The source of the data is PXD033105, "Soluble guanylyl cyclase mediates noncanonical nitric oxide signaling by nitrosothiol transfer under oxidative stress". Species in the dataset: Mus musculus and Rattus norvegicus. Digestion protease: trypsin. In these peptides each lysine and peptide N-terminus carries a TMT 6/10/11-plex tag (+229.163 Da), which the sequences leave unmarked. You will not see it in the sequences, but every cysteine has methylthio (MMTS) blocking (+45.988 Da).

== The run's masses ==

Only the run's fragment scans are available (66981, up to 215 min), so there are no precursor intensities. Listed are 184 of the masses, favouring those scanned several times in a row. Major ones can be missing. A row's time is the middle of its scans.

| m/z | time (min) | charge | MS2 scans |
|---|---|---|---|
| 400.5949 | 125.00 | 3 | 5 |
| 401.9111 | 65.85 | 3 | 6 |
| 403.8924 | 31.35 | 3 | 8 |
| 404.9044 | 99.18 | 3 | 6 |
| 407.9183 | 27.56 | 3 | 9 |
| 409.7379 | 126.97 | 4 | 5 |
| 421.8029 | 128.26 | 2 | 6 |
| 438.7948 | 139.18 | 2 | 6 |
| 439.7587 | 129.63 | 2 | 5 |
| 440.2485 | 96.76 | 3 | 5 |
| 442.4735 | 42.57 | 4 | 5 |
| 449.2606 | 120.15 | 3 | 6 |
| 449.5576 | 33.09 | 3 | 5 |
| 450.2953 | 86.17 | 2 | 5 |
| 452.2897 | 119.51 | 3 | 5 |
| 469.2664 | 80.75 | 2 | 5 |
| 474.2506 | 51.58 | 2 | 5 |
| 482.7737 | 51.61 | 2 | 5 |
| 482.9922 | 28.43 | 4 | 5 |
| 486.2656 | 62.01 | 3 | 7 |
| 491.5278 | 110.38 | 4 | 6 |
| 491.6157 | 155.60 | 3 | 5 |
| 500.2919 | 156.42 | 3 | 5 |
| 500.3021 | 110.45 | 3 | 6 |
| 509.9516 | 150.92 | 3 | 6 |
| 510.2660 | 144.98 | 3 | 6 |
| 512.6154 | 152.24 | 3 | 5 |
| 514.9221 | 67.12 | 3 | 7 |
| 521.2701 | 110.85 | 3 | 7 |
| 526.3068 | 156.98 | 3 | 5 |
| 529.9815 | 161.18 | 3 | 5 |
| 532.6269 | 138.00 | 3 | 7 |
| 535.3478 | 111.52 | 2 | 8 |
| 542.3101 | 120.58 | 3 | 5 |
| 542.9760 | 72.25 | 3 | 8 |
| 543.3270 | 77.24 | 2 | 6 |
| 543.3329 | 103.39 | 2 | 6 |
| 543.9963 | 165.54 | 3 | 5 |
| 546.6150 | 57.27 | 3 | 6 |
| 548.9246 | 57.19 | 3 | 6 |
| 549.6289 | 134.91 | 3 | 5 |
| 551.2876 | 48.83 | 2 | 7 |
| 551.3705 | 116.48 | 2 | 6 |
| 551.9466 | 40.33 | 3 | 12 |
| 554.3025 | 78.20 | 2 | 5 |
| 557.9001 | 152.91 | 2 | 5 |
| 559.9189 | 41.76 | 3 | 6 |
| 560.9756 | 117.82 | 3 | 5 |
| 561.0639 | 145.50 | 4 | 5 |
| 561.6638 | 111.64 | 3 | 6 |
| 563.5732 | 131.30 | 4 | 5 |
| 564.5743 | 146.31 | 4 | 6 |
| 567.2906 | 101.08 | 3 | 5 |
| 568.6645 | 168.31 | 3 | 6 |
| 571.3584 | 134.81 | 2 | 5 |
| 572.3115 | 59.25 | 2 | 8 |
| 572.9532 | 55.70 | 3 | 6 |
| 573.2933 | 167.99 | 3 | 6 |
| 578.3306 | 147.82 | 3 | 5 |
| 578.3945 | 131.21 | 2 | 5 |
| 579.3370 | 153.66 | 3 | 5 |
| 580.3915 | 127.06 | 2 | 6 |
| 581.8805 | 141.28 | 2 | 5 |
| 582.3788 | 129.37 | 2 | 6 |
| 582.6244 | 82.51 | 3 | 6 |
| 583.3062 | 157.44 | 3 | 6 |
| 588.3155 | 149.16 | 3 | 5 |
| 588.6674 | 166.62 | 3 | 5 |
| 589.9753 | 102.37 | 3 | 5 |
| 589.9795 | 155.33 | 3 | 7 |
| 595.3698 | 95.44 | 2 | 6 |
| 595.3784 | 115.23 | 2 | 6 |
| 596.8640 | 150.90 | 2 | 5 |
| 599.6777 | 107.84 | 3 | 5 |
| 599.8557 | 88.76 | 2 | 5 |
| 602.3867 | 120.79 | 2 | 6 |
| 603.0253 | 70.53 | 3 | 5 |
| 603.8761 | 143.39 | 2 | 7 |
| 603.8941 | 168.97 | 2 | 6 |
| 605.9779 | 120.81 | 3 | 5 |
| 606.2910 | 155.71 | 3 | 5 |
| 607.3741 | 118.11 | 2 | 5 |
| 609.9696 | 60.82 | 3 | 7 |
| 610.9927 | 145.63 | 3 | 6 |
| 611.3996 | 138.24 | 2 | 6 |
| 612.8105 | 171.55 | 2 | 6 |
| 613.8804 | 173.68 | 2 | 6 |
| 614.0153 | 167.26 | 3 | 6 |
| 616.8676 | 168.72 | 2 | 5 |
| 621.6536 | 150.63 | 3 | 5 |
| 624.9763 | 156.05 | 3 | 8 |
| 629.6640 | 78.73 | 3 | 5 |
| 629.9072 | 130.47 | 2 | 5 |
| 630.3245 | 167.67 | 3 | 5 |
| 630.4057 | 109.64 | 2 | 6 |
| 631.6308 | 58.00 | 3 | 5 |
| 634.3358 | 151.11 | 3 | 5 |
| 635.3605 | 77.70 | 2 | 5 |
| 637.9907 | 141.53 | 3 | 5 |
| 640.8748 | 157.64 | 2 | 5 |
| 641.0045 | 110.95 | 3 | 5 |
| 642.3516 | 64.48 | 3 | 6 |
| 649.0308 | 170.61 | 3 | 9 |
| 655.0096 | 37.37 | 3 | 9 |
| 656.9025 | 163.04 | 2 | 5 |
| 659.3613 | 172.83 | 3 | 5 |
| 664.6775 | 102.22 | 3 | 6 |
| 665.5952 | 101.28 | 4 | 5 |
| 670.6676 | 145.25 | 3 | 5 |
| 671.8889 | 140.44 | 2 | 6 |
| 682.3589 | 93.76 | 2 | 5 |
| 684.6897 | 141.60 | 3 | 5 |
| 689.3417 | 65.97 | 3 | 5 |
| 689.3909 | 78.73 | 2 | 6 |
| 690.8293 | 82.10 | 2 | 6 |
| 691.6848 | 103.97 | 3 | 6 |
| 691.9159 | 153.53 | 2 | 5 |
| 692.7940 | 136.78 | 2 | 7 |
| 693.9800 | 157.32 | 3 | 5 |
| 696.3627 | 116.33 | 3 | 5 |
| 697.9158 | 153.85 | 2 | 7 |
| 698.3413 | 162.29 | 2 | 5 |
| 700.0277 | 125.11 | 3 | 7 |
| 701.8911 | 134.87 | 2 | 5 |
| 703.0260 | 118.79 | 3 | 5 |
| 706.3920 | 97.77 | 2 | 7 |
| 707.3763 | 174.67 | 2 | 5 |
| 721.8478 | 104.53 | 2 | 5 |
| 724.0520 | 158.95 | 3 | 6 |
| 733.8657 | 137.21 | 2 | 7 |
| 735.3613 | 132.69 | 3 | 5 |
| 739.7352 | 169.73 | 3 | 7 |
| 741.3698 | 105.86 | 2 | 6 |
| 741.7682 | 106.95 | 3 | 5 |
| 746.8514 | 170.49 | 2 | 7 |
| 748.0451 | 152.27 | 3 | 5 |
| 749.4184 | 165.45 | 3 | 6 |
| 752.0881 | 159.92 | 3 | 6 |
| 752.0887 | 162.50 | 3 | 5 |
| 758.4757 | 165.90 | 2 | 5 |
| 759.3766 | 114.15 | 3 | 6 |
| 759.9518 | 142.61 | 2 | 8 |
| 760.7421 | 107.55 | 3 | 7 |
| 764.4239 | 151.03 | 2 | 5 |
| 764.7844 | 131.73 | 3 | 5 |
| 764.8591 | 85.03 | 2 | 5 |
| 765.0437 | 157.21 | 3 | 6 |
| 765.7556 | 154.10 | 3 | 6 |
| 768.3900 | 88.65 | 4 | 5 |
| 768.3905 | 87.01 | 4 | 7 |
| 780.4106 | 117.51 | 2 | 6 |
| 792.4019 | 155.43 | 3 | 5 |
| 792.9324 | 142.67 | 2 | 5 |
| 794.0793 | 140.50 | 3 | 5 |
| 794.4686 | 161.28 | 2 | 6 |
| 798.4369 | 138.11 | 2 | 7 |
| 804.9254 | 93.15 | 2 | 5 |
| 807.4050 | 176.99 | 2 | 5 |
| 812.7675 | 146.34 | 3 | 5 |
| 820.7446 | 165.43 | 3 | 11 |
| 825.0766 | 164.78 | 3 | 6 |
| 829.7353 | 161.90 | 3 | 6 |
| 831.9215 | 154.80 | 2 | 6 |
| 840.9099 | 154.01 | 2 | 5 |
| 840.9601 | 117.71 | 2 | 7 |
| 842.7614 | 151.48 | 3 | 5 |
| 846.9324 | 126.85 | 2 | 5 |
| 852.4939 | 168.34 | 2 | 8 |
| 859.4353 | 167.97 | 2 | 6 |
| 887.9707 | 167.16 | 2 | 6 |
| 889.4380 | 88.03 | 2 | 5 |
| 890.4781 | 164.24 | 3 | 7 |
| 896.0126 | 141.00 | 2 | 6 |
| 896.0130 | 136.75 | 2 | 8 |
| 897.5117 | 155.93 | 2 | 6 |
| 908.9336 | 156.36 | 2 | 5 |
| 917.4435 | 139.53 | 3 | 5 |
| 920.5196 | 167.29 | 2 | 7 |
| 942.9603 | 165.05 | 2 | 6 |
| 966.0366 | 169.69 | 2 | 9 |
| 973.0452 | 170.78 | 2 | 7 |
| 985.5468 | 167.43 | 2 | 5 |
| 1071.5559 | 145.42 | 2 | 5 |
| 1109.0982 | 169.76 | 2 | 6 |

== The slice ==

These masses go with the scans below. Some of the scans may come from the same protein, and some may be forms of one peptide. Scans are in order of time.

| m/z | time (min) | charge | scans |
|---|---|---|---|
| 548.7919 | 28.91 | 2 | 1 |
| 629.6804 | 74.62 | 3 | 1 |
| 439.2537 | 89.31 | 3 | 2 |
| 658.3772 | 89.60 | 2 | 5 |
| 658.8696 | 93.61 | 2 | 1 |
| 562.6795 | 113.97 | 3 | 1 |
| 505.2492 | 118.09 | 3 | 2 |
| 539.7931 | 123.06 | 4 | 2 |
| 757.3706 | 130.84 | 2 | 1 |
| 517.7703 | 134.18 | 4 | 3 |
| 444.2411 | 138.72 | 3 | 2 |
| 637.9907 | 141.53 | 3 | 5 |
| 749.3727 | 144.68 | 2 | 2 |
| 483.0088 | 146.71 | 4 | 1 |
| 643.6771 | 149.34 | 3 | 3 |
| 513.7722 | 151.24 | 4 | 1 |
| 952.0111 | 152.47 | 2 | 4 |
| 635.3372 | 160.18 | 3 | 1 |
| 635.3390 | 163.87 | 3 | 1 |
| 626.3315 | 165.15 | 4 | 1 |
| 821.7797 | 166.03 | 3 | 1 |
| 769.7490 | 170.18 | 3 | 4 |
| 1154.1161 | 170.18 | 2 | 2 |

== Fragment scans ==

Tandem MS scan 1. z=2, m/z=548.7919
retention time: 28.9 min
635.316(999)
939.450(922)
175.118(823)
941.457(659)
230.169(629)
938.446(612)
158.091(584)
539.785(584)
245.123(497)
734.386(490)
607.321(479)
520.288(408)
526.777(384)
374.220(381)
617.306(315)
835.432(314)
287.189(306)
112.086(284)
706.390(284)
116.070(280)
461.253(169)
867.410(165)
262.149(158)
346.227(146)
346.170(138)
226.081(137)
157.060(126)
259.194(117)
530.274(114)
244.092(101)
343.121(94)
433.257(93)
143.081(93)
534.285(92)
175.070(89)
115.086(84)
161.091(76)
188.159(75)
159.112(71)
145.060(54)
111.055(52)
Call: GSSSSVTSR
Reliability: 99%
Source protein: Desmin (Des, P48675, Rattus norvegicus)
Peaks accounted for: 635.32 is b5, 175.12 is y1, 230.17 is cleaved tag, 158.09 is y1-NH3, 539.79 is p-H2O²⁺, 245.12 is y2-NH3, 734.39 is b6, 607.32 is a5, 374.22 is b2, 617.31 is b5-H2O, 835.43 is b7, 287.19 is b1, 112.09 is imm R-NH3, 706.39 is a6, 461.25 is b3, 262.15 is y2, 346.23 is a2, 346.17 is y3-NH3, 157.06 is internal SS-H2O, 259.19 is a1, 530.27 is b4-H2O, 433.26 is a3, 175.07 is internal SS

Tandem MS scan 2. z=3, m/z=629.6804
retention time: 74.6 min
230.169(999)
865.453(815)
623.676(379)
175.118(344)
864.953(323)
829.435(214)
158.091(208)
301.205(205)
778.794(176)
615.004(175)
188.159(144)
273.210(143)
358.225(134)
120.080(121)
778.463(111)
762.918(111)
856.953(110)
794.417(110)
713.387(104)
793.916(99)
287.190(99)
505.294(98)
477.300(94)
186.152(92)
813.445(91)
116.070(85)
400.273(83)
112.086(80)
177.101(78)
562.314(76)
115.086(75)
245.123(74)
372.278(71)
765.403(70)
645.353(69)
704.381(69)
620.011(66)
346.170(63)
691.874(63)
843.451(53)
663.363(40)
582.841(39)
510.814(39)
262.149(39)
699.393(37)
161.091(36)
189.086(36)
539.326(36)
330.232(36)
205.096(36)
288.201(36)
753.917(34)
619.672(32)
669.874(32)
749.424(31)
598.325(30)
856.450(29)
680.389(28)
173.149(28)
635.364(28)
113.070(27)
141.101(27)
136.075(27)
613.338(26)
Call: AGFGTKGSSSSVTSR
Reliability: 99%
Source protein: Desmin (Des, P48675, Rattus norvegicus)
Peaks accounted for: 230.17 is cleaved tag, 623.68 is p-H2O³⁺, 175.12 is y1, 158.09 is y1-NH3, 301.21 is b1, 273.21 is a1, 358.23 is b2, 120.08 is imm F, 762.92 is b12²⁺, 856.95 is b14²⁺, 794.42 is y14²⁺ isotope, 713.39 is b11²⁺, 793.92 is y14²⁺, 505.29 is b3, 477.30 is a3, 813.45 is b13²⁺, 112.09 is imm R-NH3, 177.10 is internal GF-CO, 562.31 is b4, 245.12 is y2-NH3, 765.40 is y13²⁺, 645.35 is b5-H2O, 704.38 is b11-H2O²⁺, 346.17 is y3-NH3, 691.87 is y12²⁺, 663.36 is b5, 582.84 is b8²⁺, 510.81 is b6²⁺, 262.15 is y2, 161.09 is internal TS-CO, 189.09 is internal TS, 539.33 is b7²⁺, 330.23 is a2, 205.10 is internal GF, 753.92 is b12-H2O²⁺, 669.87 is b10²⁺, 635.36 is a5

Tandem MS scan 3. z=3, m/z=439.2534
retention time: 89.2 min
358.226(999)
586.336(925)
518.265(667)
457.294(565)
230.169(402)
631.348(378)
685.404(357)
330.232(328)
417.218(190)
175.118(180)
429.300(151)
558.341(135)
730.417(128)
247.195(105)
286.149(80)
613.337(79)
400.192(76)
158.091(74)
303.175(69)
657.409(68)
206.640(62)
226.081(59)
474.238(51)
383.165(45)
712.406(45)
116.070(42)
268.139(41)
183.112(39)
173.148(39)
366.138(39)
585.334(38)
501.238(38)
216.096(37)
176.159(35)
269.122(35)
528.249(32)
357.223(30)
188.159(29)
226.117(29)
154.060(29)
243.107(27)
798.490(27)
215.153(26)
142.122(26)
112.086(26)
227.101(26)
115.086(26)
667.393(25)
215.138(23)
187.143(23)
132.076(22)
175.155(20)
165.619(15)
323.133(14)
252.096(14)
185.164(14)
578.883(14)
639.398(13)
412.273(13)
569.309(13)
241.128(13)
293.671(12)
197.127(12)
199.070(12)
Call: QVEVLTNQR
Reliability: 99%
Source protein: Desmin (Des, P48675, Rattus norvegicus)
Peaks accounted for: 358.23 is b1, 586.34 is b3, 518.27 is y4, 457.29 is b2, 230.17 is cleaved tag, 631.35 is y5, 685.40 is b4, 330.23 is a1, 417.22 is y3, 175.12 is y1, 429.30 is a2, 558.34 is a3, 730.42 is y6, 286.15 is y2-NH3, 613.34 is y5-H2O, 400.19 is y3-NH3, 158.09 is y1-NH3, 303.18 is y2, 657.41 is a4, 712.41 is y6-H2O, 501.24 is y4-NH3, 216.10 is internal TN, 243.11 is internal NQ, 798.49 is b5, 112.09 is imm R-NH3, 667.39 is b4-H2O, 215.14 is internal LT, 187.14 is internal LT-CO, 569.31 is b3-NH3, 197.13 is internal LT-H2O

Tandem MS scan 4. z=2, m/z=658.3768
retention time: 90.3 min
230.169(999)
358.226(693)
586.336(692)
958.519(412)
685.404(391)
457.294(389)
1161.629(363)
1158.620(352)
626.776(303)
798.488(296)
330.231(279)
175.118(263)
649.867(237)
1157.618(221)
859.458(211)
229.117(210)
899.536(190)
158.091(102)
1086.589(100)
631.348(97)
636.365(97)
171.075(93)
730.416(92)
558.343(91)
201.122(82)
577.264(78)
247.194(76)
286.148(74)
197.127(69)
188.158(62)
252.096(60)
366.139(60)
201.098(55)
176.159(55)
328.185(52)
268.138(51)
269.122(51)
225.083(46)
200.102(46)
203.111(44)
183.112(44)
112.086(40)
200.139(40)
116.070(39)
The same neutral mass as scan 3, in a different charge state. The peaks in common include that scan's b1, b2, b3, b4, b5, y1, y5 and y6.
Call: QVEVLTNQR
Reliability: 99%
Source protein: Desmin (Des, P48675, Rattus norvegicus)
Peaks accounted for: 230.17 is cleaved tag, 358.23 is b1, 586.34 is b3, 958.52 is y8, 685.40 is b4, 457.29 is b2, 798.49 is b5, 330.23 is a1, 175.12 is y1, 649.87 is p-NH3²⁺, 859.46 is y7, 229.12 is internal VE, 899.54 is b6, 158.09 is y1-NH3, 631.35 is y5, 730.42 is y6, 558.34 is a3, 201.12 is internal VE-CO, 286.15 is y2-NH3, 328.19 is internal VEV, 112.09 is imm R-NH3

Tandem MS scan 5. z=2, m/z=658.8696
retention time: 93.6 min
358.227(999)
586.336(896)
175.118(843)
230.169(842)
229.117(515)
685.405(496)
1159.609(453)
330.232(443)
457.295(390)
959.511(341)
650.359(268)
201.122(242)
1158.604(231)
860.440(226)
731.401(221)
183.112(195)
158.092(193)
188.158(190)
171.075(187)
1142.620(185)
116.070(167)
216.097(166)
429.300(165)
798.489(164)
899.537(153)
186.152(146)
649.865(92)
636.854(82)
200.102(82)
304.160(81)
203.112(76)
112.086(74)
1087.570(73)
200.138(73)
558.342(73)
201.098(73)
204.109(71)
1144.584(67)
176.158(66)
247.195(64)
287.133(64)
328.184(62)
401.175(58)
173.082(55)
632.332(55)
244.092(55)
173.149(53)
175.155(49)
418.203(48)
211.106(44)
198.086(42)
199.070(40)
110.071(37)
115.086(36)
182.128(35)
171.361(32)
Against scan 4, the neutral mass is about 0.99 Da heavier. Recurring here: scan 4's b1, b2, b3, b4, b5, b6 and y1. Moved by the same mass: that scan's y5 to 632.33, y6 to 731.40, y7 to 860.44, y8 to 959.51.
Call: QVEVLTNQ[Deamidated]R
Reliability: 99%
Source protein: Desmin (Des, P48675, Rattus norvegicus)
Peaks accounted for: 358.23 is b1, 586.34 is b3, 175.12 is y1, 230.17 is cleaved tag, 229.12 is internal VE, 685.41 is b4, 330.23 is a1, 457.30 is b2, 959.51 is y8, 650.36 is p-NH3²⁺, 201.12 is internal VE-CO, 860.44 is y7, 731.40 is y6, 158.09 is y1-NH3, 1142.62 is b8, 216.10 is internal TN, 429.30 is a2, 798.49 is b5, 899.54 is b6, 649.87 is p-H2O²⁺, 304.16 is y2, 112.09 is imm R-NH3, 558.34 is a3, 287.13 is y2-NH3, 328.18 is internal VEV, 401.18 is y3-NH3, 632.33 is y5, 244.09 is internal NQ[Deamidated], 418.20 is y3, 211.11 is internal VE-H2O, 198.09 is internal TN-H2O

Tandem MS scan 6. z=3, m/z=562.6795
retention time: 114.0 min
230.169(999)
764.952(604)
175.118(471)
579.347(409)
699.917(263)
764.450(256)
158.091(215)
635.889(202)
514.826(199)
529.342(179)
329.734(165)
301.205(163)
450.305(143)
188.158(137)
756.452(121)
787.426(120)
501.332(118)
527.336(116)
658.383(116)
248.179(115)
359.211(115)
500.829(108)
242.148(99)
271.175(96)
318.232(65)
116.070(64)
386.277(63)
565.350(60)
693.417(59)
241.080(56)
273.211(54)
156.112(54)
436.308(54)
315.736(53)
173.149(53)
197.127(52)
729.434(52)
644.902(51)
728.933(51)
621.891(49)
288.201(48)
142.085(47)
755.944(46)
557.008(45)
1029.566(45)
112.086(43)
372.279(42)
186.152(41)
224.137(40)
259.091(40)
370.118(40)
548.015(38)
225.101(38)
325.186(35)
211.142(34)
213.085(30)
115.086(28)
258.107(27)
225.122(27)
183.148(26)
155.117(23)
Call: AKLQEEIQLR
Reliability: 99%
Source protein: Desmin (Des, P48675, Rattus norvegicus)
Peaks accounted for: 230.17 is cleaved tag, 175.12 is y1, 579.35 is b6²⁺, 699.92 is b8²⁺, 158.09 is y1-NH3, 635.89 is b7²⁺, 514.83 is b5²⁺, 529.34 is y4, 329.73 is b2²⁺, 301.21 is b1, 450.31 is b4²⁺, 756.45 is b9²⁺, 787.43 is y6, 658.38 is y5, 242.15 is internal LQ, 271.18 is y2-NH3, 386.28 is b3²⁺, 693.42 is y9²⁺, 241.08 is internal EE-H2O, 273.21 is a1, 288.20 is y2, 557.01 is p-NH3³⁺, 112.09 is imm R-NH3, 259.09 is internal EE, 258.11 is internal QE

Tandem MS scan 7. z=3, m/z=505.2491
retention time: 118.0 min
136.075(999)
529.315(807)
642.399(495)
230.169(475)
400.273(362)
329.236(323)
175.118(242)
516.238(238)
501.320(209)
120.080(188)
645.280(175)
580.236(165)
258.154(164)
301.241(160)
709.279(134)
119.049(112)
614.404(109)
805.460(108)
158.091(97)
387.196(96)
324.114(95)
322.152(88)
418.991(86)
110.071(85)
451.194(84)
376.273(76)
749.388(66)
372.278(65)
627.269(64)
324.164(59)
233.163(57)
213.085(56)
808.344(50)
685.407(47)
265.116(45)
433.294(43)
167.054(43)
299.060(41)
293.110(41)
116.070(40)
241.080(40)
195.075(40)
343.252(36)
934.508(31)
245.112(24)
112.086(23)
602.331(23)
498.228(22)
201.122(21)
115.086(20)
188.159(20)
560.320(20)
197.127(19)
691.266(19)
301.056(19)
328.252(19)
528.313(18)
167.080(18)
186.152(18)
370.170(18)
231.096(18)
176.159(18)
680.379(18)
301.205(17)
Call: VAELYEEEM[Oxidation]R
Reliability: 99%
Source protein: Desmin (Des, P48675, Rattus norvegicus)
Peaks accounted for: 136.08 is imm Y, 529.32 is b3, 642.40 is b4, 230.17 is cleaved tag, 400.27 is b2, 329.24 is b1, 175.12 is y1, 516.24 is y4-CH4SO, 501.32 is a3, 645.28 is y5-CH4SO, 580.24 is y4, 258.15 is y2-CH4SO, 301.24 is a1, 709.28 is y5, 614.40 is a4, 805.46 is b5, 158.09 is y1-NH3, 387.20 is y3-CH4SO, 322.15 is y2, 451.19 is y3, 372.28 is a2, 808.34 is y6-CH4SO, 265.12 is internal YE-CO, 293.11 is internal YE, 934.51 is b6, 112.09 is imm R-NH3, 691.27 is y5-H2O

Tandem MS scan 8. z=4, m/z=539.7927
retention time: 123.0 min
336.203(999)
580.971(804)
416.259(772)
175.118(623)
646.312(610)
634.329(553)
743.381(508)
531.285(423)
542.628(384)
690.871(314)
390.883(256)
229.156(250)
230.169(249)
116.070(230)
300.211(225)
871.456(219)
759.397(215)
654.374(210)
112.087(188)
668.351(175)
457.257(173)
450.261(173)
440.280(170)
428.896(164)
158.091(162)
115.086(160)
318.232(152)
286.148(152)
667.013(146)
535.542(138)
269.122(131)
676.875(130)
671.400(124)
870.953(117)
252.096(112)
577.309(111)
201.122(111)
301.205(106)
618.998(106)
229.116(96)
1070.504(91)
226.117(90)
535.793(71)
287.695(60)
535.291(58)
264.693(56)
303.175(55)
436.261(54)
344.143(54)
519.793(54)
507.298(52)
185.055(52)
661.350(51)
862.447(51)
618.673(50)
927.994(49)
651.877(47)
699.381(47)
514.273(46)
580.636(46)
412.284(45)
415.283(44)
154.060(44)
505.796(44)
Call: ARVDVERDNLIDDLQR
Reliability: 99%
Source protein: Desmin (Des, P48675, Rattus norvegicus)
Peaks accounted for: 336.20 is b4²⁺, 580.97 is b13³⁺, 416.26 is y3, 175.12 is y1, 646.31 is y5, 634.33 is b9-NH3²⁺, 743.38 is y12²⁺, 531.29 is y4, 542.63 is b12³⁺, 690.87 is b10-NH3²⁺, 390.88 is b8³⁺, 229.16 is b2²⁺, 230.17 is cleaved tag, 871.46 is b13²⁺ isotope, 759.40 is y6, 654.37 is b4-NH3, 112.09 is imm R-NH3, 450.26 is b6²⁺, 440.28 is b2-NH3, 428.90 is b9³⁺, 158.09 is y1-NH3, 286.15 is y2-NH3, 535.54 is p-NH3⁴⁺, 671.40 is b4, 870.95 is b13²⁺, 577.31 is b8-NH3²⁺, 201.12 is internal VE-CO, 301.21 is b1, 229.12 is internal VE, 535.79 is p-NH3⁴⁺ isotope, 535.29 is p-H2O⁴⁺, 303.18 is y2, 344.14 is internal DVE, 519.79 is b7-NH3²⁺, 661.35 is b15³⁺, 862.45 is b13-NH3²⁺, 699.38 is b10²⁺

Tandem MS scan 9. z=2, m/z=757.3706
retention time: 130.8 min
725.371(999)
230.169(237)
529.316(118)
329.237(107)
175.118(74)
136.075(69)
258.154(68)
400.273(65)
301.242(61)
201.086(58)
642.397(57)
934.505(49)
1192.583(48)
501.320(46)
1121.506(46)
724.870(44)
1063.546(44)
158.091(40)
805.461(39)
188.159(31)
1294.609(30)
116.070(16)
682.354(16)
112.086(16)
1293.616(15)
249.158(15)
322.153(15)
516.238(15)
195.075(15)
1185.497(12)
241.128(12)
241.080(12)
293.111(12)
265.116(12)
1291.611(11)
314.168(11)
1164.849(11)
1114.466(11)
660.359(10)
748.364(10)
Same neutral mass as scan 7, in a different charge state, but 13 min later. Shared peaks include scan 7's b1, b2, b3, b4, b5, b6, y1 and y2.
Call: VAELYEEEM[Oxidation]R
Reliability: 99%
Source protein: Desmin (Des, P48675, Rattus norvegicus)
Peaks accounted for: 725.37 is p-CH4SO²⁺, 230.17 is cleaved tag, 529.32 is b3, 329.24 is b1, 175.12 is y1, 136.08 is imm Y, 258.15 is y2-CH4SO, 400.27 is b2, 301.24 is a1, 642.40 is b4, 934.51 is b6, 1192.58 is b8, 501.32 is a3, 1121.51 is y9-CH4SO, 1063.55 is b7, 158.09 is y1-NH3, 805.46 is b5, 112.09 is imm R-NH3, 322.15 is y2, 516.24 is y4-CH4SO, 1185.50 is y9, 314.17 is internal AEL, 1114.47 is y8, 748.36 is p-H2O²⁺

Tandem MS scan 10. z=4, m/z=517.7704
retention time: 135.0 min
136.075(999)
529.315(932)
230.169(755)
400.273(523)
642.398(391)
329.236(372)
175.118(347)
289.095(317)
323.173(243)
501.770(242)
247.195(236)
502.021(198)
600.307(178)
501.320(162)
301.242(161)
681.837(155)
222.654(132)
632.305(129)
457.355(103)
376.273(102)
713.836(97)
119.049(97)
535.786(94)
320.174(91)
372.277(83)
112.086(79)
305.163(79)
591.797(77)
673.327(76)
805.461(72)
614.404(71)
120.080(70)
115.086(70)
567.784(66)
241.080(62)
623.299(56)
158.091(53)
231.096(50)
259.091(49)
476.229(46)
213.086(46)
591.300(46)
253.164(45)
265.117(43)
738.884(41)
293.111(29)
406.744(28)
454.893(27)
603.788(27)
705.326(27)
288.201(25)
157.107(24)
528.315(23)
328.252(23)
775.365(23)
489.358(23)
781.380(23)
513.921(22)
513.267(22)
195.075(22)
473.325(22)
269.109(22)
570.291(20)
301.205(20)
Relative to scan 9, the neutral mass is about 554.33 Da heavier. The peaks in common include that scan's b1, b2, b3, b4, b5 and y1.
Call: VAELYEEEM[Oxidation]RELRR
Reliability: 99%
Source protein: Desmin (Des, P48675, Rattus norvegicus)
Peaks accounted for: 136.08 is imm Y, 529.32 is b3, 230.17 is cleaved tag, 400.27 is b2, 642.40 is b4, 329.24 is b1, 175.12 is y1, 501.77 is p-CH4SO⁴⁺, 502.02 is p-CH4SO⁴⁺ isotope, 600.31 is y9-CH4SO²⁺, 501.32 is a3, 301.24 is a1, 681.84 is y10-CH4SO²⁺, 222.65 is y3²⁺, 632.31 is y9²⁺, 713.84 is y10²⁺, 535.79 is y8-CH4SO²⁺, 372.28 is a2, 112.09 is imm R-NH3, 805.46 is b5, 614.40 is a4, 567.78 is y8²⁺, 241.08 is internal EE-H2O, 623.30 is y9-H2O²⁺, 158.09 is y1-NH3, 231.10 is internal EE-CO, 259.09 is internal EE, 476.23 is y10³⁺, 265.12 is internal YE-CO, 293.11 is internal YE, 705.33 is y10-NH3²⁺, 157.11 is y1-H2O, 513.92 is y11³⁺, 513.27 is p-H2O⁴⁺

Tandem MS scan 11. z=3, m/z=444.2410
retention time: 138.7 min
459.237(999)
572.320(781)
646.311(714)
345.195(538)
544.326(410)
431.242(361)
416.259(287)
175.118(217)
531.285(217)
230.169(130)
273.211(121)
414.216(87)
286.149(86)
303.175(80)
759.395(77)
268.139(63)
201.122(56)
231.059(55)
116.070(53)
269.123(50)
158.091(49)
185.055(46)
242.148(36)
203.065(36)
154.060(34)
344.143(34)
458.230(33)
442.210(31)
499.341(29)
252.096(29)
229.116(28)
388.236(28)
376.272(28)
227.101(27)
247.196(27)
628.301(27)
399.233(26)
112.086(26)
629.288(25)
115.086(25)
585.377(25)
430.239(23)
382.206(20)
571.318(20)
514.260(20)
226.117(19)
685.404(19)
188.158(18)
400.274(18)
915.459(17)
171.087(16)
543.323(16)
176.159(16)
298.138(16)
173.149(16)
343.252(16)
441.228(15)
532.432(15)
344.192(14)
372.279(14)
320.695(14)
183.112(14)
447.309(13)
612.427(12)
Against scan 8, this peptide measures about 825.44 Da lighter. The peaks in common include that scan's y1, y2, y3, y4, y5 and y6.
Call: DNLIDDLQR
Reliability: 99%
Source protein: Desmin (Des, P48675, Rattus norvegicus)
Peaks accounted for: 459.24 is b2, 572.32 is b3, 646.31 is y5, 345.20 is b1, 544.33 is a3, 431.24 is a2, 416.26 is y3, 175.12 is y1, 531.29 is y4, 230.17 is cleaved tag, 286.15 is y2-NH3, 303.18 is y2, 759.40 is y6, 201.12 is internal ID-CO, 231.06 is internal DD, 158.09 is y1-NH3, 242.15 is internal LQ, 203.07 is internal DD-CO, 344.14 is internal IDD, 442.21 is b2-NH3, 229.12 is internal ID, 628.30 is y5-H2O, 399.23 is y3-NH3, 112.09 is imm R-NH3, 629.29 is y5-NH3, 514.26 is y4-NH3, 685.40 is b4, 915.46 is b6, 441.23 is b2-H2O

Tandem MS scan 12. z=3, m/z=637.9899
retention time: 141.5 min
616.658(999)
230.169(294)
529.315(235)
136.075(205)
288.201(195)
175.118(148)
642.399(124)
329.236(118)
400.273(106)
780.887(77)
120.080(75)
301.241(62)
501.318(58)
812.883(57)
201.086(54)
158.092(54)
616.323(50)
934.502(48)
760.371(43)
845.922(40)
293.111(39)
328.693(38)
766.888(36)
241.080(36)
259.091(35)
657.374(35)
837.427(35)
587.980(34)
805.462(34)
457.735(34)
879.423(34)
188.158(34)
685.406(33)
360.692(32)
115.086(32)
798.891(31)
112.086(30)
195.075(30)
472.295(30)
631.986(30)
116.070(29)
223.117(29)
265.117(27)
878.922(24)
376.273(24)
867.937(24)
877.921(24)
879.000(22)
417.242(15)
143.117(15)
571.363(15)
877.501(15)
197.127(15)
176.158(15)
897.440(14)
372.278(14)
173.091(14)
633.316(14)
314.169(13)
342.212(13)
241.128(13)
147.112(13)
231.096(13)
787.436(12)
Against scan 10, this peptide measures about 156.10 Da lighter. Shared peaks include scan 10's b1, b2, b3, b4, b5 and y1.
Call: VAELYEEEM[Oxidation]RELR
Reliability: 99%
Source protein: Desmin (Des, P48675, Rattus norvegicus)
Peaks accounted for: 616.66 is p-CH4SO³⁺, 230.17 is cleaved tag, 529.32 is b3, 136.08 is imm Y, 288.20 is y2, 175.12 is y1, 642.40 is b4, 329.24 is b1, 400.27 is b2, 301.24 is a1, 501.32 is a3, 812.88 is b11²⁺, 158.09 is y1-NH3, 934.50 is b6, 328.69 is y5-CH4SO²⁺, 805.46 is b5, 360.69 is y5²⁺, 112.09 is imm R-NH3, 631.99 is p-H2O³⁺, 417.24 is y3, 372.28 is a2, 314.17 is internal AEL

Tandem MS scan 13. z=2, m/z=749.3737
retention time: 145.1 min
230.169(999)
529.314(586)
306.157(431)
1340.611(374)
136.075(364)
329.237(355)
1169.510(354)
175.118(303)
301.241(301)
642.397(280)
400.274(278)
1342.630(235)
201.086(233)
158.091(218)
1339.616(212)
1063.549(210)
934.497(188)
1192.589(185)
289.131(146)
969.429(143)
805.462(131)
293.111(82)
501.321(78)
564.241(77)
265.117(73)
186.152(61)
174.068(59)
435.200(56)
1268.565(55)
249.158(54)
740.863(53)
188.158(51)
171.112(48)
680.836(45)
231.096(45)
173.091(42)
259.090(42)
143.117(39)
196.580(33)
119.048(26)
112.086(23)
Compared with scan 7, this peptide measures about 15.99 Da lighter. Shared peaks include scan 7's b1, b2, b3, b4, b5, b6 and y1. Shifted by that mass: that scan's y2 to 306.16, y3 to 435.20, y4 to 564.24.
Call: VAELYEEEMR
Reliability: 99%
Source protein: Desmin (Des, P48675, Rattus norvegicus)
Peaks accounted for: 230.17 is cleaved tag, 529.31 is b3, 306.16 is y2, 136.08 is imm Y, 329.24 is b1, 1169.51 is y9, 175.12 is y1, 301.24 is a1, 642.40 is b4, 400.27 is b2, 201.09 is internal AE, 158.09 is y1-NH3, 1063.55 is b7, 934.50 is b6, 1192.59 is b8, 289.13 is y2-NH3, 969.43 is y7, 805.46 is b5, 293.11 is internal YE, 501.32 is a3, 564.24 is y4, 265.12 is internal YE-CO, 435.20 is y3, 740.86 is p-NH3²⁺, 231.10 is internal EE-CO, 173.09 is internal AE-CO, 259.09 is internal EE, 112.09 is imm R-NH3

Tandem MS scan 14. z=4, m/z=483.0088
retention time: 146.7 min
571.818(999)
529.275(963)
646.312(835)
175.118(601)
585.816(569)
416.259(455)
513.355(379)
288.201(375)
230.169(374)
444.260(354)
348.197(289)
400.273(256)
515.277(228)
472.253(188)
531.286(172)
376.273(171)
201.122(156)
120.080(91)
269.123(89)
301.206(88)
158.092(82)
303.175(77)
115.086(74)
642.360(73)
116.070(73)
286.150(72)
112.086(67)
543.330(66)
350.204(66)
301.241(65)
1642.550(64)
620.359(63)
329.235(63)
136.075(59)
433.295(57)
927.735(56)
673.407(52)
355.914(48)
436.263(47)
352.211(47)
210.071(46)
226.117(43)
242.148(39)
Relative to scan 8, the neutral mass is about 227.14 Da lighter. Shared peaks include scan 8's y1, y2, y3, y4 and y5. Shifted by that mass, divided by the ion's charge: that scan's b4 to 444.26 (b2 here), b10²⁺ to 585.82 (b8²⁺ here).
Call: VDVERDNLIDDLQR
Reliability: 99%
Source protein: Desmin (Des, P48675, Rattus norvegicus)
Peaks accounted for: 529.28 is b7²⁺, 646.31 is y5, 175.12 is y1, 585.82 is b8²⁺, 416.26 is y3, 230.17 is cleaved tag, 444.26 is b2, 472.25 is b6²⁺, 531.29 is y4, 158.09 is y1-NH3, 303.18 is y2, 642.36 is b9²⁺, 286.15 is y2-NH3, 112.09 is imm R-NH3, 543.33 is b3, 301.24 is a1, 329.24 is b1, 242.15 is internal LQ

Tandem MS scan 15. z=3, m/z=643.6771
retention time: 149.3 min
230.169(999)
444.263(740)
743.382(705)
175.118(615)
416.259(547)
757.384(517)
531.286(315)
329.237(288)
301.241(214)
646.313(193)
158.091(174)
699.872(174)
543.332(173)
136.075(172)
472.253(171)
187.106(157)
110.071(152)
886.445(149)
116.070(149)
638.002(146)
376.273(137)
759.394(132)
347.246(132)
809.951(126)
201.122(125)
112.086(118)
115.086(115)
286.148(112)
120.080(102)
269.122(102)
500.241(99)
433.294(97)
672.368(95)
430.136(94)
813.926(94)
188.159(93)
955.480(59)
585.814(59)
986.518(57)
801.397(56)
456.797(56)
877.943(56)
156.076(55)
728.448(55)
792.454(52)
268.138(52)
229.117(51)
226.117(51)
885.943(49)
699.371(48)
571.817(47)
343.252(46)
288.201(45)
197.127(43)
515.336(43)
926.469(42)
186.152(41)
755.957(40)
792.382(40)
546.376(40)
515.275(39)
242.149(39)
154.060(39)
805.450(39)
Same neutral mass as scan 14, in a different charge state, but 3 min later. Recurring here: scan 14's b2, b3, b6²⁺, b8²⁺, y1, y3, y4 and y5.
Call: VDVERDNLIDDLQR
Reliability: 99%
Source protein: Desmin (Des, P48675, Rattus norvegicus)
Peaks accounted for: 230.17 is cleaved tag, 444.26 is b2, 743.38 is y12²⁺, 175.12 is y1, 416.26 is y3, 757.38 is b11²⁺, 531.29 is y4, 329.24 is b1, 301.24 is a1, 646.31 is y5, 158.09 is y1-NH3, 699.87 is b10²⁺, 543.33 is b3, 472.25 is b6²⁺, 638.00 is p-NH3³⁺, 759.39 is y6, 201.12 is internal VE-CO, 112.09 is imm R-NH3, 286.15 is y2-NH3, 500.24 is internal DVER, 672.37 is b4, 813.93 is b12²⁺, 585.81 is b8²⁺, 986.52 is y8, 229.12 is internal VE, 515.34 is a3, 926.47 is b6-NH3, 792.38 is y13-NH3²⁺, 242.15 is internal LQ

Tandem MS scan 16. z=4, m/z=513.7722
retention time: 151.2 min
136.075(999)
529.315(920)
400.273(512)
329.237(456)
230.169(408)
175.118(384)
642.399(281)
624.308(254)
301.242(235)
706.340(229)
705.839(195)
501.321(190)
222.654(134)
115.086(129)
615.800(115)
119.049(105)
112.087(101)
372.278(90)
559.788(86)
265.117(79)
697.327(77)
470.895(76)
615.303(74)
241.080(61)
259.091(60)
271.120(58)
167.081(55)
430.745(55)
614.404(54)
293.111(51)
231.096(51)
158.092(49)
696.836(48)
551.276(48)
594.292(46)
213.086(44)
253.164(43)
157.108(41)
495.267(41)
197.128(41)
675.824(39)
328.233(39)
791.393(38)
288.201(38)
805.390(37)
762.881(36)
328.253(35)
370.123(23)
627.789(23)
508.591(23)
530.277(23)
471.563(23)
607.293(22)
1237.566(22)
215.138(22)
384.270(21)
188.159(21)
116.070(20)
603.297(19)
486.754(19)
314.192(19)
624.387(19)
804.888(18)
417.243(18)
Relative to scan 10, the neutral mass is about 15.99 Da lighter. Shared peaks include scan 10's b1, b2, b3, b4, y1 and y3²⁺. Moved by the same mass, divided by the ion's charge: scan 10's y8²⁺ to 559.79, y9²⁺ to 624.31, y10²⁺ to 705.84, y10³⁺ to 470.90, y11³⁺ to 508.59.
Call: VAELYEEEMRELRR
Reliability: 99%
Source protein: Desmin (Des, P48675, Rattus norvegicus)
Peaks accounted for: 136.08 is imm Y, 529.32 is b3, 400.27 is b2, 329.24 is b1, 230.17 is cleaved tag, 175.12 is y1, 642.40 is b4, 624.31 is y9²⁺, 301.24 is a1, 706.34 is y10²⁺ isotope, 705.84 is y10²⁺, 501.32 is a3, 222.65 is y3²⁺, 615.80 is y9-NH3²⁺, 112.09 is imm R-NH3, 372.28 is a2, 559.79 is y8²⁺, 265.12 is internal YE-CO, 697.33 is y10-NH3²⁺, 470.90 is y10³⁺, 615.30 is y9-H2O²⁺, 241.08 is internal EE-H2O, 259.09 is internal EE, 430.75 is y6²⁺, 614.40 is a4, 293.11 is internal YE, 231.10 is internal EE-CO, 158.09 is y1-NH3, 696.84 is y10-H2O²⁺, 551.28 is y8-NH3²⁺, 157.11 is y1-H2O, 495.27 is y7²⁺, 508.59 is y11³⁺, 486.75 is y7-NH3²⁺, 314.19 is y2-NH3, 624.39 is b4-H2O, 804.89 is b11²⁺

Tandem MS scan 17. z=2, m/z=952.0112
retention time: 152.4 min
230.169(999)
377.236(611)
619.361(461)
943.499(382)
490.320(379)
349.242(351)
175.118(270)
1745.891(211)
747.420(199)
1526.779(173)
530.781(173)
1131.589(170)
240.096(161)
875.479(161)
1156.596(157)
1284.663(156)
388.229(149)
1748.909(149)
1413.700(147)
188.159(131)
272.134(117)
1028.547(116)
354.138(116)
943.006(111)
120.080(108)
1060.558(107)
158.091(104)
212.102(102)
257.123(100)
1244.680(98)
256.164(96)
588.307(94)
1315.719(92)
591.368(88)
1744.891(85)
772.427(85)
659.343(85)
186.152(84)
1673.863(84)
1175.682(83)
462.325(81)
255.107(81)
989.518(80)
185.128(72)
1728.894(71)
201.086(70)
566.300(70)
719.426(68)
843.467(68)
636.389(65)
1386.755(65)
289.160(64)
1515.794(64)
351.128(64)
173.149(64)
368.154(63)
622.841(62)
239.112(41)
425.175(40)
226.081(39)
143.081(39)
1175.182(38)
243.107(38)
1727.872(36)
Call: FLEQQNAALAAEVNR
Reliability: 99%
Source protein: Desmin (Des, P48675, Rattus norvegicus)
Peaks accounted for: 230.17 is cleaved tag, 377.24 is b1, 619.36 is b3, 943.50 is p-NH3²⁺, 490.32 is b2, 349.24 is a1, 175.12 is y1, 747.42 is b4, 1526.78 is y14, 1131.59 is b8, 875.48 is b5, 1156.60 is y11, 1284.66 is y12, 388.23 is y3, 1413.70 is y13, 272.13 is y2-NH3, 1028.55 is y10, 943.01 is p-H2O²⁺, 120.08 is imm F, 1060.56 is b7, 158.09 is y1-NH3, 257.12 is internal QQ, 1244.68 is b9, 256.16 is internal AAL, 588.31 is y5, 1315.72 is b10, 591.37 is a3, 772.43 is y7, 659.34 is y6, 462.33 is a2, 989.52 is b6, 185.13 is internal AL, 1728.89 is b14, 201.09 is internal AE, 719.43 is a4, 843.47 is y8, 1386.76 is b11, 289.16 is y2, 1515.79 is b12, 143.08 is internal AA, 243.11 is internal QN

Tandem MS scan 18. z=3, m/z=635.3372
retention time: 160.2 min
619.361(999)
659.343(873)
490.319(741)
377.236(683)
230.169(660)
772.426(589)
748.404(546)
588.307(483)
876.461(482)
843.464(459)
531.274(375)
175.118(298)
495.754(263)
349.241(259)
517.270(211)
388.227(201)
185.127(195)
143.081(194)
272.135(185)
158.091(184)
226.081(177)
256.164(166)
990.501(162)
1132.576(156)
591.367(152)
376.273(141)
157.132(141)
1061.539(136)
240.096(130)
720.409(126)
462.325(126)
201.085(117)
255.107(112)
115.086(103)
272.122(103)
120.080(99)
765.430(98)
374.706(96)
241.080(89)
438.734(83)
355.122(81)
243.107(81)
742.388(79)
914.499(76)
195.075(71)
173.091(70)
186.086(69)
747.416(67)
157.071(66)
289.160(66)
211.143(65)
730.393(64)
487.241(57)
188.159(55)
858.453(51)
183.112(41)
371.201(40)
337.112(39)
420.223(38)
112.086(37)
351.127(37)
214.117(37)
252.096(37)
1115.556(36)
Compared with scan 17, this peptide measures about 0.98 Da heavier. Recurring here: that scan's b3, y1, y2, y3, y5, y6, y7 and y8. Moved by the same mass: scan 17's b4 to 748.40, b5 to 876.46, b6 to 990.50, b7 to 1061.54, b8 to 1132.58.
Call: FLEQ[Deamidated]QNAALAAEVNR
Reliability: 95%
Source protein: Desmin (Des, P48675, Rattus norvegicus)
Peaks accounted for: 619.36 is b3, 659.34 is y6, 490.32 is b2, 377.24 is b1, 230.17 is cleaved tag, 772.43 is y7, 748.40 is b4, 588.31 is y5, 876.46 is b5, 843.46 is y8, 175.12 is y1, 349.24 is a1, 517.27 is y4, 388.23 is y3, 185.13 is internal AL, 143.08 is internal AA, 272.14 is y2-NH3, 158.09 is y1-NH3, 256.16 is internal AAL, 990.50 is b6, 1132.58 is b8, 591.37 is a3, 157.13 is internal AL-CO, 1061.54 is b7, 720.41 is a4, 462.33 is a2, 201.09 is internal AE, 115.09 is internal AA-CO, 272.12 is internal AAE, 120.08 is imm F, 243.11 is internal QN, 914.50 is y9, 173.09 is internal AE-CO, 186.09 is internal NA, 289.16 is y2, 730.39 is b4-H2O, 858.45 is b5-H2O, 371.20 is y3-NH3, 112.09 is imm R-NH3, 214.12 is internal VN, 1115.56 is b8-NH3

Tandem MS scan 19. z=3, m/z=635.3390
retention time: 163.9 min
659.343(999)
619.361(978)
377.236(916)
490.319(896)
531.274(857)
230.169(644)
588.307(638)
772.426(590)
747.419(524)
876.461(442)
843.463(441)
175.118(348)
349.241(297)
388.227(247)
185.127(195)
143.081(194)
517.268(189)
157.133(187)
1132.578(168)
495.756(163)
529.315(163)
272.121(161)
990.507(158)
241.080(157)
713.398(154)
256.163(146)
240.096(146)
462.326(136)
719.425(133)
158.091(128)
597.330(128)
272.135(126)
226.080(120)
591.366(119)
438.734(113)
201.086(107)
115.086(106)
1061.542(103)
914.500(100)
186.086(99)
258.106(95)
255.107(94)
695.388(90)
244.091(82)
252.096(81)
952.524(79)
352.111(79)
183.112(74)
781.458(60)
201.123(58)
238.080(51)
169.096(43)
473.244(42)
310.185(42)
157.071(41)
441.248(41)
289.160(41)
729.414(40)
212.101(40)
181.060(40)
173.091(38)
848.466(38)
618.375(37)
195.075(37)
Same precursor as scan 18, but 4 min later. A modification may sit on another residue here, which would move the fragments between the two sites. The peaks in common include scan 18's y2, y3, y4, y5, y6, y7, y8 and y9.
Call: FLEQQ[Deamidated]NAALAAEVNR
Reliability: 99%
Source protein: Desmin (Des, P48675, Rattus norvegicus)
Peaks accounted for: 659.34 is y6, 619.36 is b3, 377.24 is b1, 490.32 is b2, 230.17 is cleaved tag, 588.31 is y5, 772.43 is y7, 747.42 is b4, 876.46 is b5, 843.46 is y8, 175.12 is y1, 349.24 is a1, 388.23 is y3, 185.13 is internal AL, 143.08 is internal AA, 517.27 is y4, 157.13 is internal AL-CO, 1132.58 is b8, 272.12 is internal AAE, 990.51 is b6, 256.16 is internal AAL, 240.10 is internal EQ-H2O, 462.33 is a2, 719.43 is a4, 158.09 is y1-NH3, 272.14 is y2-NH3, 591.37 is a3, 201.09 is internal AE, 115.09 is internal AA-CO, 1061.54 is b7, 914.50 is y9, 186.09 is internal NA, 258.11 is internal EQ, 244.09 is internal Q[Deamidated]N, 289.16 is y2, 729.41 is b4-H2O, 173.09 is internal AE-CO, 848.47 is a5

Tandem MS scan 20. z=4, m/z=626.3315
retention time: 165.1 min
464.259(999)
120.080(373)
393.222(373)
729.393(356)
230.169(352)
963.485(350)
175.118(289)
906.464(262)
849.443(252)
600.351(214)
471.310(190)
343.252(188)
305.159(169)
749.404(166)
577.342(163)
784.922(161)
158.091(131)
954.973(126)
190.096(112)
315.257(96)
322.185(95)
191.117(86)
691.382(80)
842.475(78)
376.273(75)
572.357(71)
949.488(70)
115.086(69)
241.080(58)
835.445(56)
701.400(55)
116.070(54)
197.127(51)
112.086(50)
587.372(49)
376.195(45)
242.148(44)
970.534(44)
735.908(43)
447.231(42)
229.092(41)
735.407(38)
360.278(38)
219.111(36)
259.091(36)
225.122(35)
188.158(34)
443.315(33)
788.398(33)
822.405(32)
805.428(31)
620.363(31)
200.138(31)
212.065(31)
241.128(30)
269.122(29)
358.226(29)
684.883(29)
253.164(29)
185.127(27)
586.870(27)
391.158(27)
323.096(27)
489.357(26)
Call: LQEEIQLREEAENNLAAFR
Reliability: 99%
Source protein: Desmin (Des, P48675, Rattus norvegicus)
Peaks accounted for: 464.26 is y4, 120.08 is imm F, 393.22 is y3, 729.39 is b4, 230.17 is cleaved tag, 963.49 is b14²⁺, 175.12 is y1, 906.46 is b13²⁺, 849.44 is b12²⁺, 600.35 is b3, 471.31 is b2, 343.25 is b1, 305.16 is y2-NH3, 749.40 is b10²⁺, 577.34 is y5, 784.92 is b11²⁺, 158.09 is y1-NH3, 954.97 is b14-NH3²⁺, 315.26 is a1, 322.19 is y2, 191.12 is internal AF-CO, 691.38 is y6, 842.48 is b5, 572.36 is a3, 241.08 is internal EE-H2O, 701.40 is a4, 112.09 is imm R-NH3, 376.20 is y3-NH3, 242.15 is internal IQ, 970.53 is b6, 447.23 is y4-NH3, 229.09 is internal NN, 219.11 is internal AF, 259.09 is internal EE, 443.32 is a2, 788.40 is y7-NH3, 822.41 is y14-NH3²⁺, 805.43 is y7, 620.36 is b8²⁺, 684.88 is b9²⁺, 185.13 is internal LA

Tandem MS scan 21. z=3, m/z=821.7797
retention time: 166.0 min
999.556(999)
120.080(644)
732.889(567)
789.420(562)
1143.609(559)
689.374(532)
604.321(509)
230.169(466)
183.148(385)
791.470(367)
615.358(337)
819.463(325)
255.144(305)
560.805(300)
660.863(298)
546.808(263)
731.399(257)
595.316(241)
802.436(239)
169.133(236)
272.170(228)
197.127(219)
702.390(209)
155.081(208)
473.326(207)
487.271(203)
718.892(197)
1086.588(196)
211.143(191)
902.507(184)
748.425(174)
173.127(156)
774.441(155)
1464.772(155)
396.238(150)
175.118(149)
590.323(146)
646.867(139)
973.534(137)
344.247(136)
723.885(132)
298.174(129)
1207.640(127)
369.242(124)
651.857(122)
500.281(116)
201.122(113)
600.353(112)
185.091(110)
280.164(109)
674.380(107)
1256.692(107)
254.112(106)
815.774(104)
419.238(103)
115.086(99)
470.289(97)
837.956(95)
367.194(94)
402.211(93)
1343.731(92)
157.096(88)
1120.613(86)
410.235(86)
Call: RTFGGAPGFSLGSPLSSPVFPR
Reliability: 99%
Source protein: Desmin (Des, P48675, Rattus norvegicus)
Peaks accounted for: 999.56 is y9, 120.08 is imm F, 732.89 is b13²⁺, 789.42 is y7, 1143.61 is y11, 689.37 is b12²⁺, 604.32 is b10²⁺, 230.17 is cleaved tag, 183.15 is internal PL-CO, 791.47 is a6, 615.36 is y5, 819.46 is b6, 255.14 is y2-NH3, 560.81 is b9²⁺, 660.86 is b11²⁺, 731.40 is b5-NH3, 595.32 is b10-H2O²⁺, 802.44 is b6-NH3, 169.13 is internal PV-CO, 272.17 is y2, 197.13 is internal PV, 702.39 is y6, 155.08 is internal PG, 487.27 is b8²⁺, 1086.59 is y10, 211.14 is internal PL, 902.51 is y8, 748.43 is b5, 173.13 is internal SL-CO, 1464.77 is b13, 175.12 is y1, 973.53 is b8, 723.89 is b13-H2O²⁺, 298.17 is internal SPL, 1207.64 is b10, 651.86 is b11-H2O²⁺, 500.28 is y9²⁺, 201.12 is internal SL, 185.09 is internal SP, 280.16 is internal SPL-H2O, 674.38 is b4-NH3, 1256.69 is y12, 815.77 is p-H2O³⁺, 419.24 is y3, 470.29 is b2-NH3, 837.96 is b15²⁺, 402.21 is y3-NH3, 1343.73 is y13, 157.10 is internal SP-CO, 1120.61 is b9, 410.24 is b6²⁺

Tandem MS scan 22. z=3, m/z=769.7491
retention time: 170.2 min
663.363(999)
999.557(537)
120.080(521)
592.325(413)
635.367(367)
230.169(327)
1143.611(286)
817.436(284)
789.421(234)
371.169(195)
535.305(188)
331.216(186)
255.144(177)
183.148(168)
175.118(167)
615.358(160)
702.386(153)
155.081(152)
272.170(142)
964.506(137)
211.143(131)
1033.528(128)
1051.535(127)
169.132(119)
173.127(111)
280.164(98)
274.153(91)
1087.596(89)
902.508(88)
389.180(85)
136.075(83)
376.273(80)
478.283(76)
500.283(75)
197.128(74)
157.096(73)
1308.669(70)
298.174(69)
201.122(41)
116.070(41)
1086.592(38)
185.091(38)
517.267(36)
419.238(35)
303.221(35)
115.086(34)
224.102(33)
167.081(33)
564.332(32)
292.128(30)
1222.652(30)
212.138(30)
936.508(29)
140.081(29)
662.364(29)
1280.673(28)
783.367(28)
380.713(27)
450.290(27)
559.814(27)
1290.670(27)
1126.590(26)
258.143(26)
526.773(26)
Compared with scan 21, the neutral mass is about 156.09 Da lighter. Recurring here: that scan's y5, y6, y7, y8, y9, y9²⁺, y10 and y11. Shifted by that mass: scan 21's b5 to 592.33 (b4 here), b6 to 663.36 (b5 here), b8 to 817.44 (b7 here), b9 to 964.51 (b8 here), b10 to 1051.54 (b9 here).
Call: TFGGAPGFSLGSPLSSPVFPR
Reliability: 99%
Source protein: Desmin (Des, P48675, Rattus norvegicus)
Peaks accounted for: 663.36 is b5, 999.56 is y9, 120.08 is imm F, 592.33 is b4, 635.37 is a5, 230.17 is cleaved tag, 1143.61 is y11, 817.44 is b7, 789.42 is y7, 535.31 is b3, 331.22 is b1, 255.14 is y2-NH3, 183.15 is internal PL-CO, 175.12 is y1, 615.36 is y5, 702.39 is y6, 155.08 is internal PG, 272.17 is y2, 964.51 is b8, 211.14 is internal PL, 1033.53 is b9-H2O, 1051.54 is b9, 169.13 is internal PV-CO, 173.13 is internal SL-CO, 280.16 is internal SPL-H2O, 902.51 is y8, 389.18 is internal PGFS, 478.28 is b2, 500.28 is y9²⁺, 197.13 is internal PV, 157.10 is internal SP-CO, 1308.67 is b12, 298.17 is internal SPL, 201.12 is internal SL, 1086.59 is y10, 185.09 is internal SP, 419.24 is y3, 303.22 is a1, 167.08 is internal SP-H2O, 564.33 is a4, 292.13 is internal GFS, 936.51 is a8, 1280.67 is a12, 450.29 is a2, 1290.67 is b12-H2O, 1126.59 is y11-NH3, 258.14 is internal SLG

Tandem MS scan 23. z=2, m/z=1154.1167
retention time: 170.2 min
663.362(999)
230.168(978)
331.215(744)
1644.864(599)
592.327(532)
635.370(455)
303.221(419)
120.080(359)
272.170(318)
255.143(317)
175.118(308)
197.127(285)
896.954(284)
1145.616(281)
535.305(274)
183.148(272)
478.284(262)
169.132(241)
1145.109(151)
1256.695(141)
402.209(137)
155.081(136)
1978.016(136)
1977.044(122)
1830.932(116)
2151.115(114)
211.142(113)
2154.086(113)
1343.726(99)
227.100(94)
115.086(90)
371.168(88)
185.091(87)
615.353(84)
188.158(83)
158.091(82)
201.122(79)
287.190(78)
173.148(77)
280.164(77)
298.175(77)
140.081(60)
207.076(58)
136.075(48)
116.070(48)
Same neutral mass as scan 22, at another charge and at about the same time. The peaks in common include that scan's b1, b2, b3, b4, b5, y1, y2 and y5.
Call: TFGGAPGFSLGSPLSSPVFPR
Reliability: 99%
Source protein: Desmin (Des, P48675, Rattus norvegicus)
Peaks accounted for: 663.36 is b5, 230.17 is cleaved tag, 331.22 is b1, 1644.86 is y16, 592.33 is b4, 635.37 is a5, 303.22 is a1, 120.08 is imm F, 272.17 is y2, 255.14 is y2-NH3, 175.12 is y1, 197.13 is internal PV, 1145.62 is p-H2O²⁺ isotope, 535.31 is b3, 183.15 is internal PL-CO, 478.28 is b2, 169.13 is internal PV-CO, 1145.11 is p-H2O²⁺, 1256.70 is y12, 402.21 is y3-NH3, 155.08 is internal PG, 211.14 is internal PL, 1343.73 is y13, 185.09 is internal SP, 615.35 is y5, 158.09 is y1-NH3, 201.12 is internal SL, 280.16 is internal SPL-H2O, 298.18 is internal SPL

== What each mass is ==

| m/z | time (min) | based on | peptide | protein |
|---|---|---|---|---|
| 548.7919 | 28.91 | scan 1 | GSSSSVTSR | Des |
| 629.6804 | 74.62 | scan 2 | AGFGTKGSSSSVTSR | Des |
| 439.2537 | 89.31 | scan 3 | QVEVLTNQR | Des |
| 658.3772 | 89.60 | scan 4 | QVEVLTNQR | Des |
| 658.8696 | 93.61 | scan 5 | QVEVLTNQ[Deamidated]R | Des |
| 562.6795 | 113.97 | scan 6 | AKLQEEIQLR | Des |
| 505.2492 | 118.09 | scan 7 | VAELYEEEM[Oxidation]R | Des |
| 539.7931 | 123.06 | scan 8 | ARVDVERDNLIDDLQR | Des |
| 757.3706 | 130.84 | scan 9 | VAELYEEEM[Oxidation]R | Des |
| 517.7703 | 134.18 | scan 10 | VAELYEEEM[Oxidation]RELRR | Des |
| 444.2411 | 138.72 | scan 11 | DNLIDDLQR | Des |
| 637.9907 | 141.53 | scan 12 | VAELYEEEM[Oxidation]RELR | Des |
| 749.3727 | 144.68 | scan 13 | VAELYEEEMR | Des |
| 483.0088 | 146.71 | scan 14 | VDVERDNLIDDLQR | Des |
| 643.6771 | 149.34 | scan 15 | VDVERDNLIDDLQR | Des |
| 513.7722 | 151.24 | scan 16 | VAELYEEEMRELRR | Des |
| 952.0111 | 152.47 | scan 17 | FLEQQNAALAAEVNR | Des |
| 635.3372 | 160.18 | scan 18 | FLEQ[Deamidated]QNAALAAEVNR | Des |
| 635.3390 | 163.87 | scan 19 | FLEQQ[Deamidated]NAALAAEVNR | Des |
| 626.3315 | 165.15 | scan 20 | LQEEIQLREEAENNLAAFR | Des |
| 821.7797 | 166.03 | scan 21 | RTFGGAPGFSLGSPLSSPVFPR | Des |
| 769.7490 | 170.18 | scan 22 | TFGGAPGFSLGSPLSSPVFPR | Des |
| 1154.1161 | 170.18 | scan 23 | TFGGAPGFSLGSPLSSPVFPR | Des |

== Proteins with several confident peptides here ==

- Scans 1, 2, 3, 4, 5, 6, 7, 8, 9, 10, 11, 12, 13, 14, 15, 16, 17, 18, 19, 20, 21, 22 and 23: 14 peptides of Desmin (Des, P48675, Rattus norvegicus). These scans cover residues 16-52, 127-141, 150-188 and 191-211 of its 469 residues.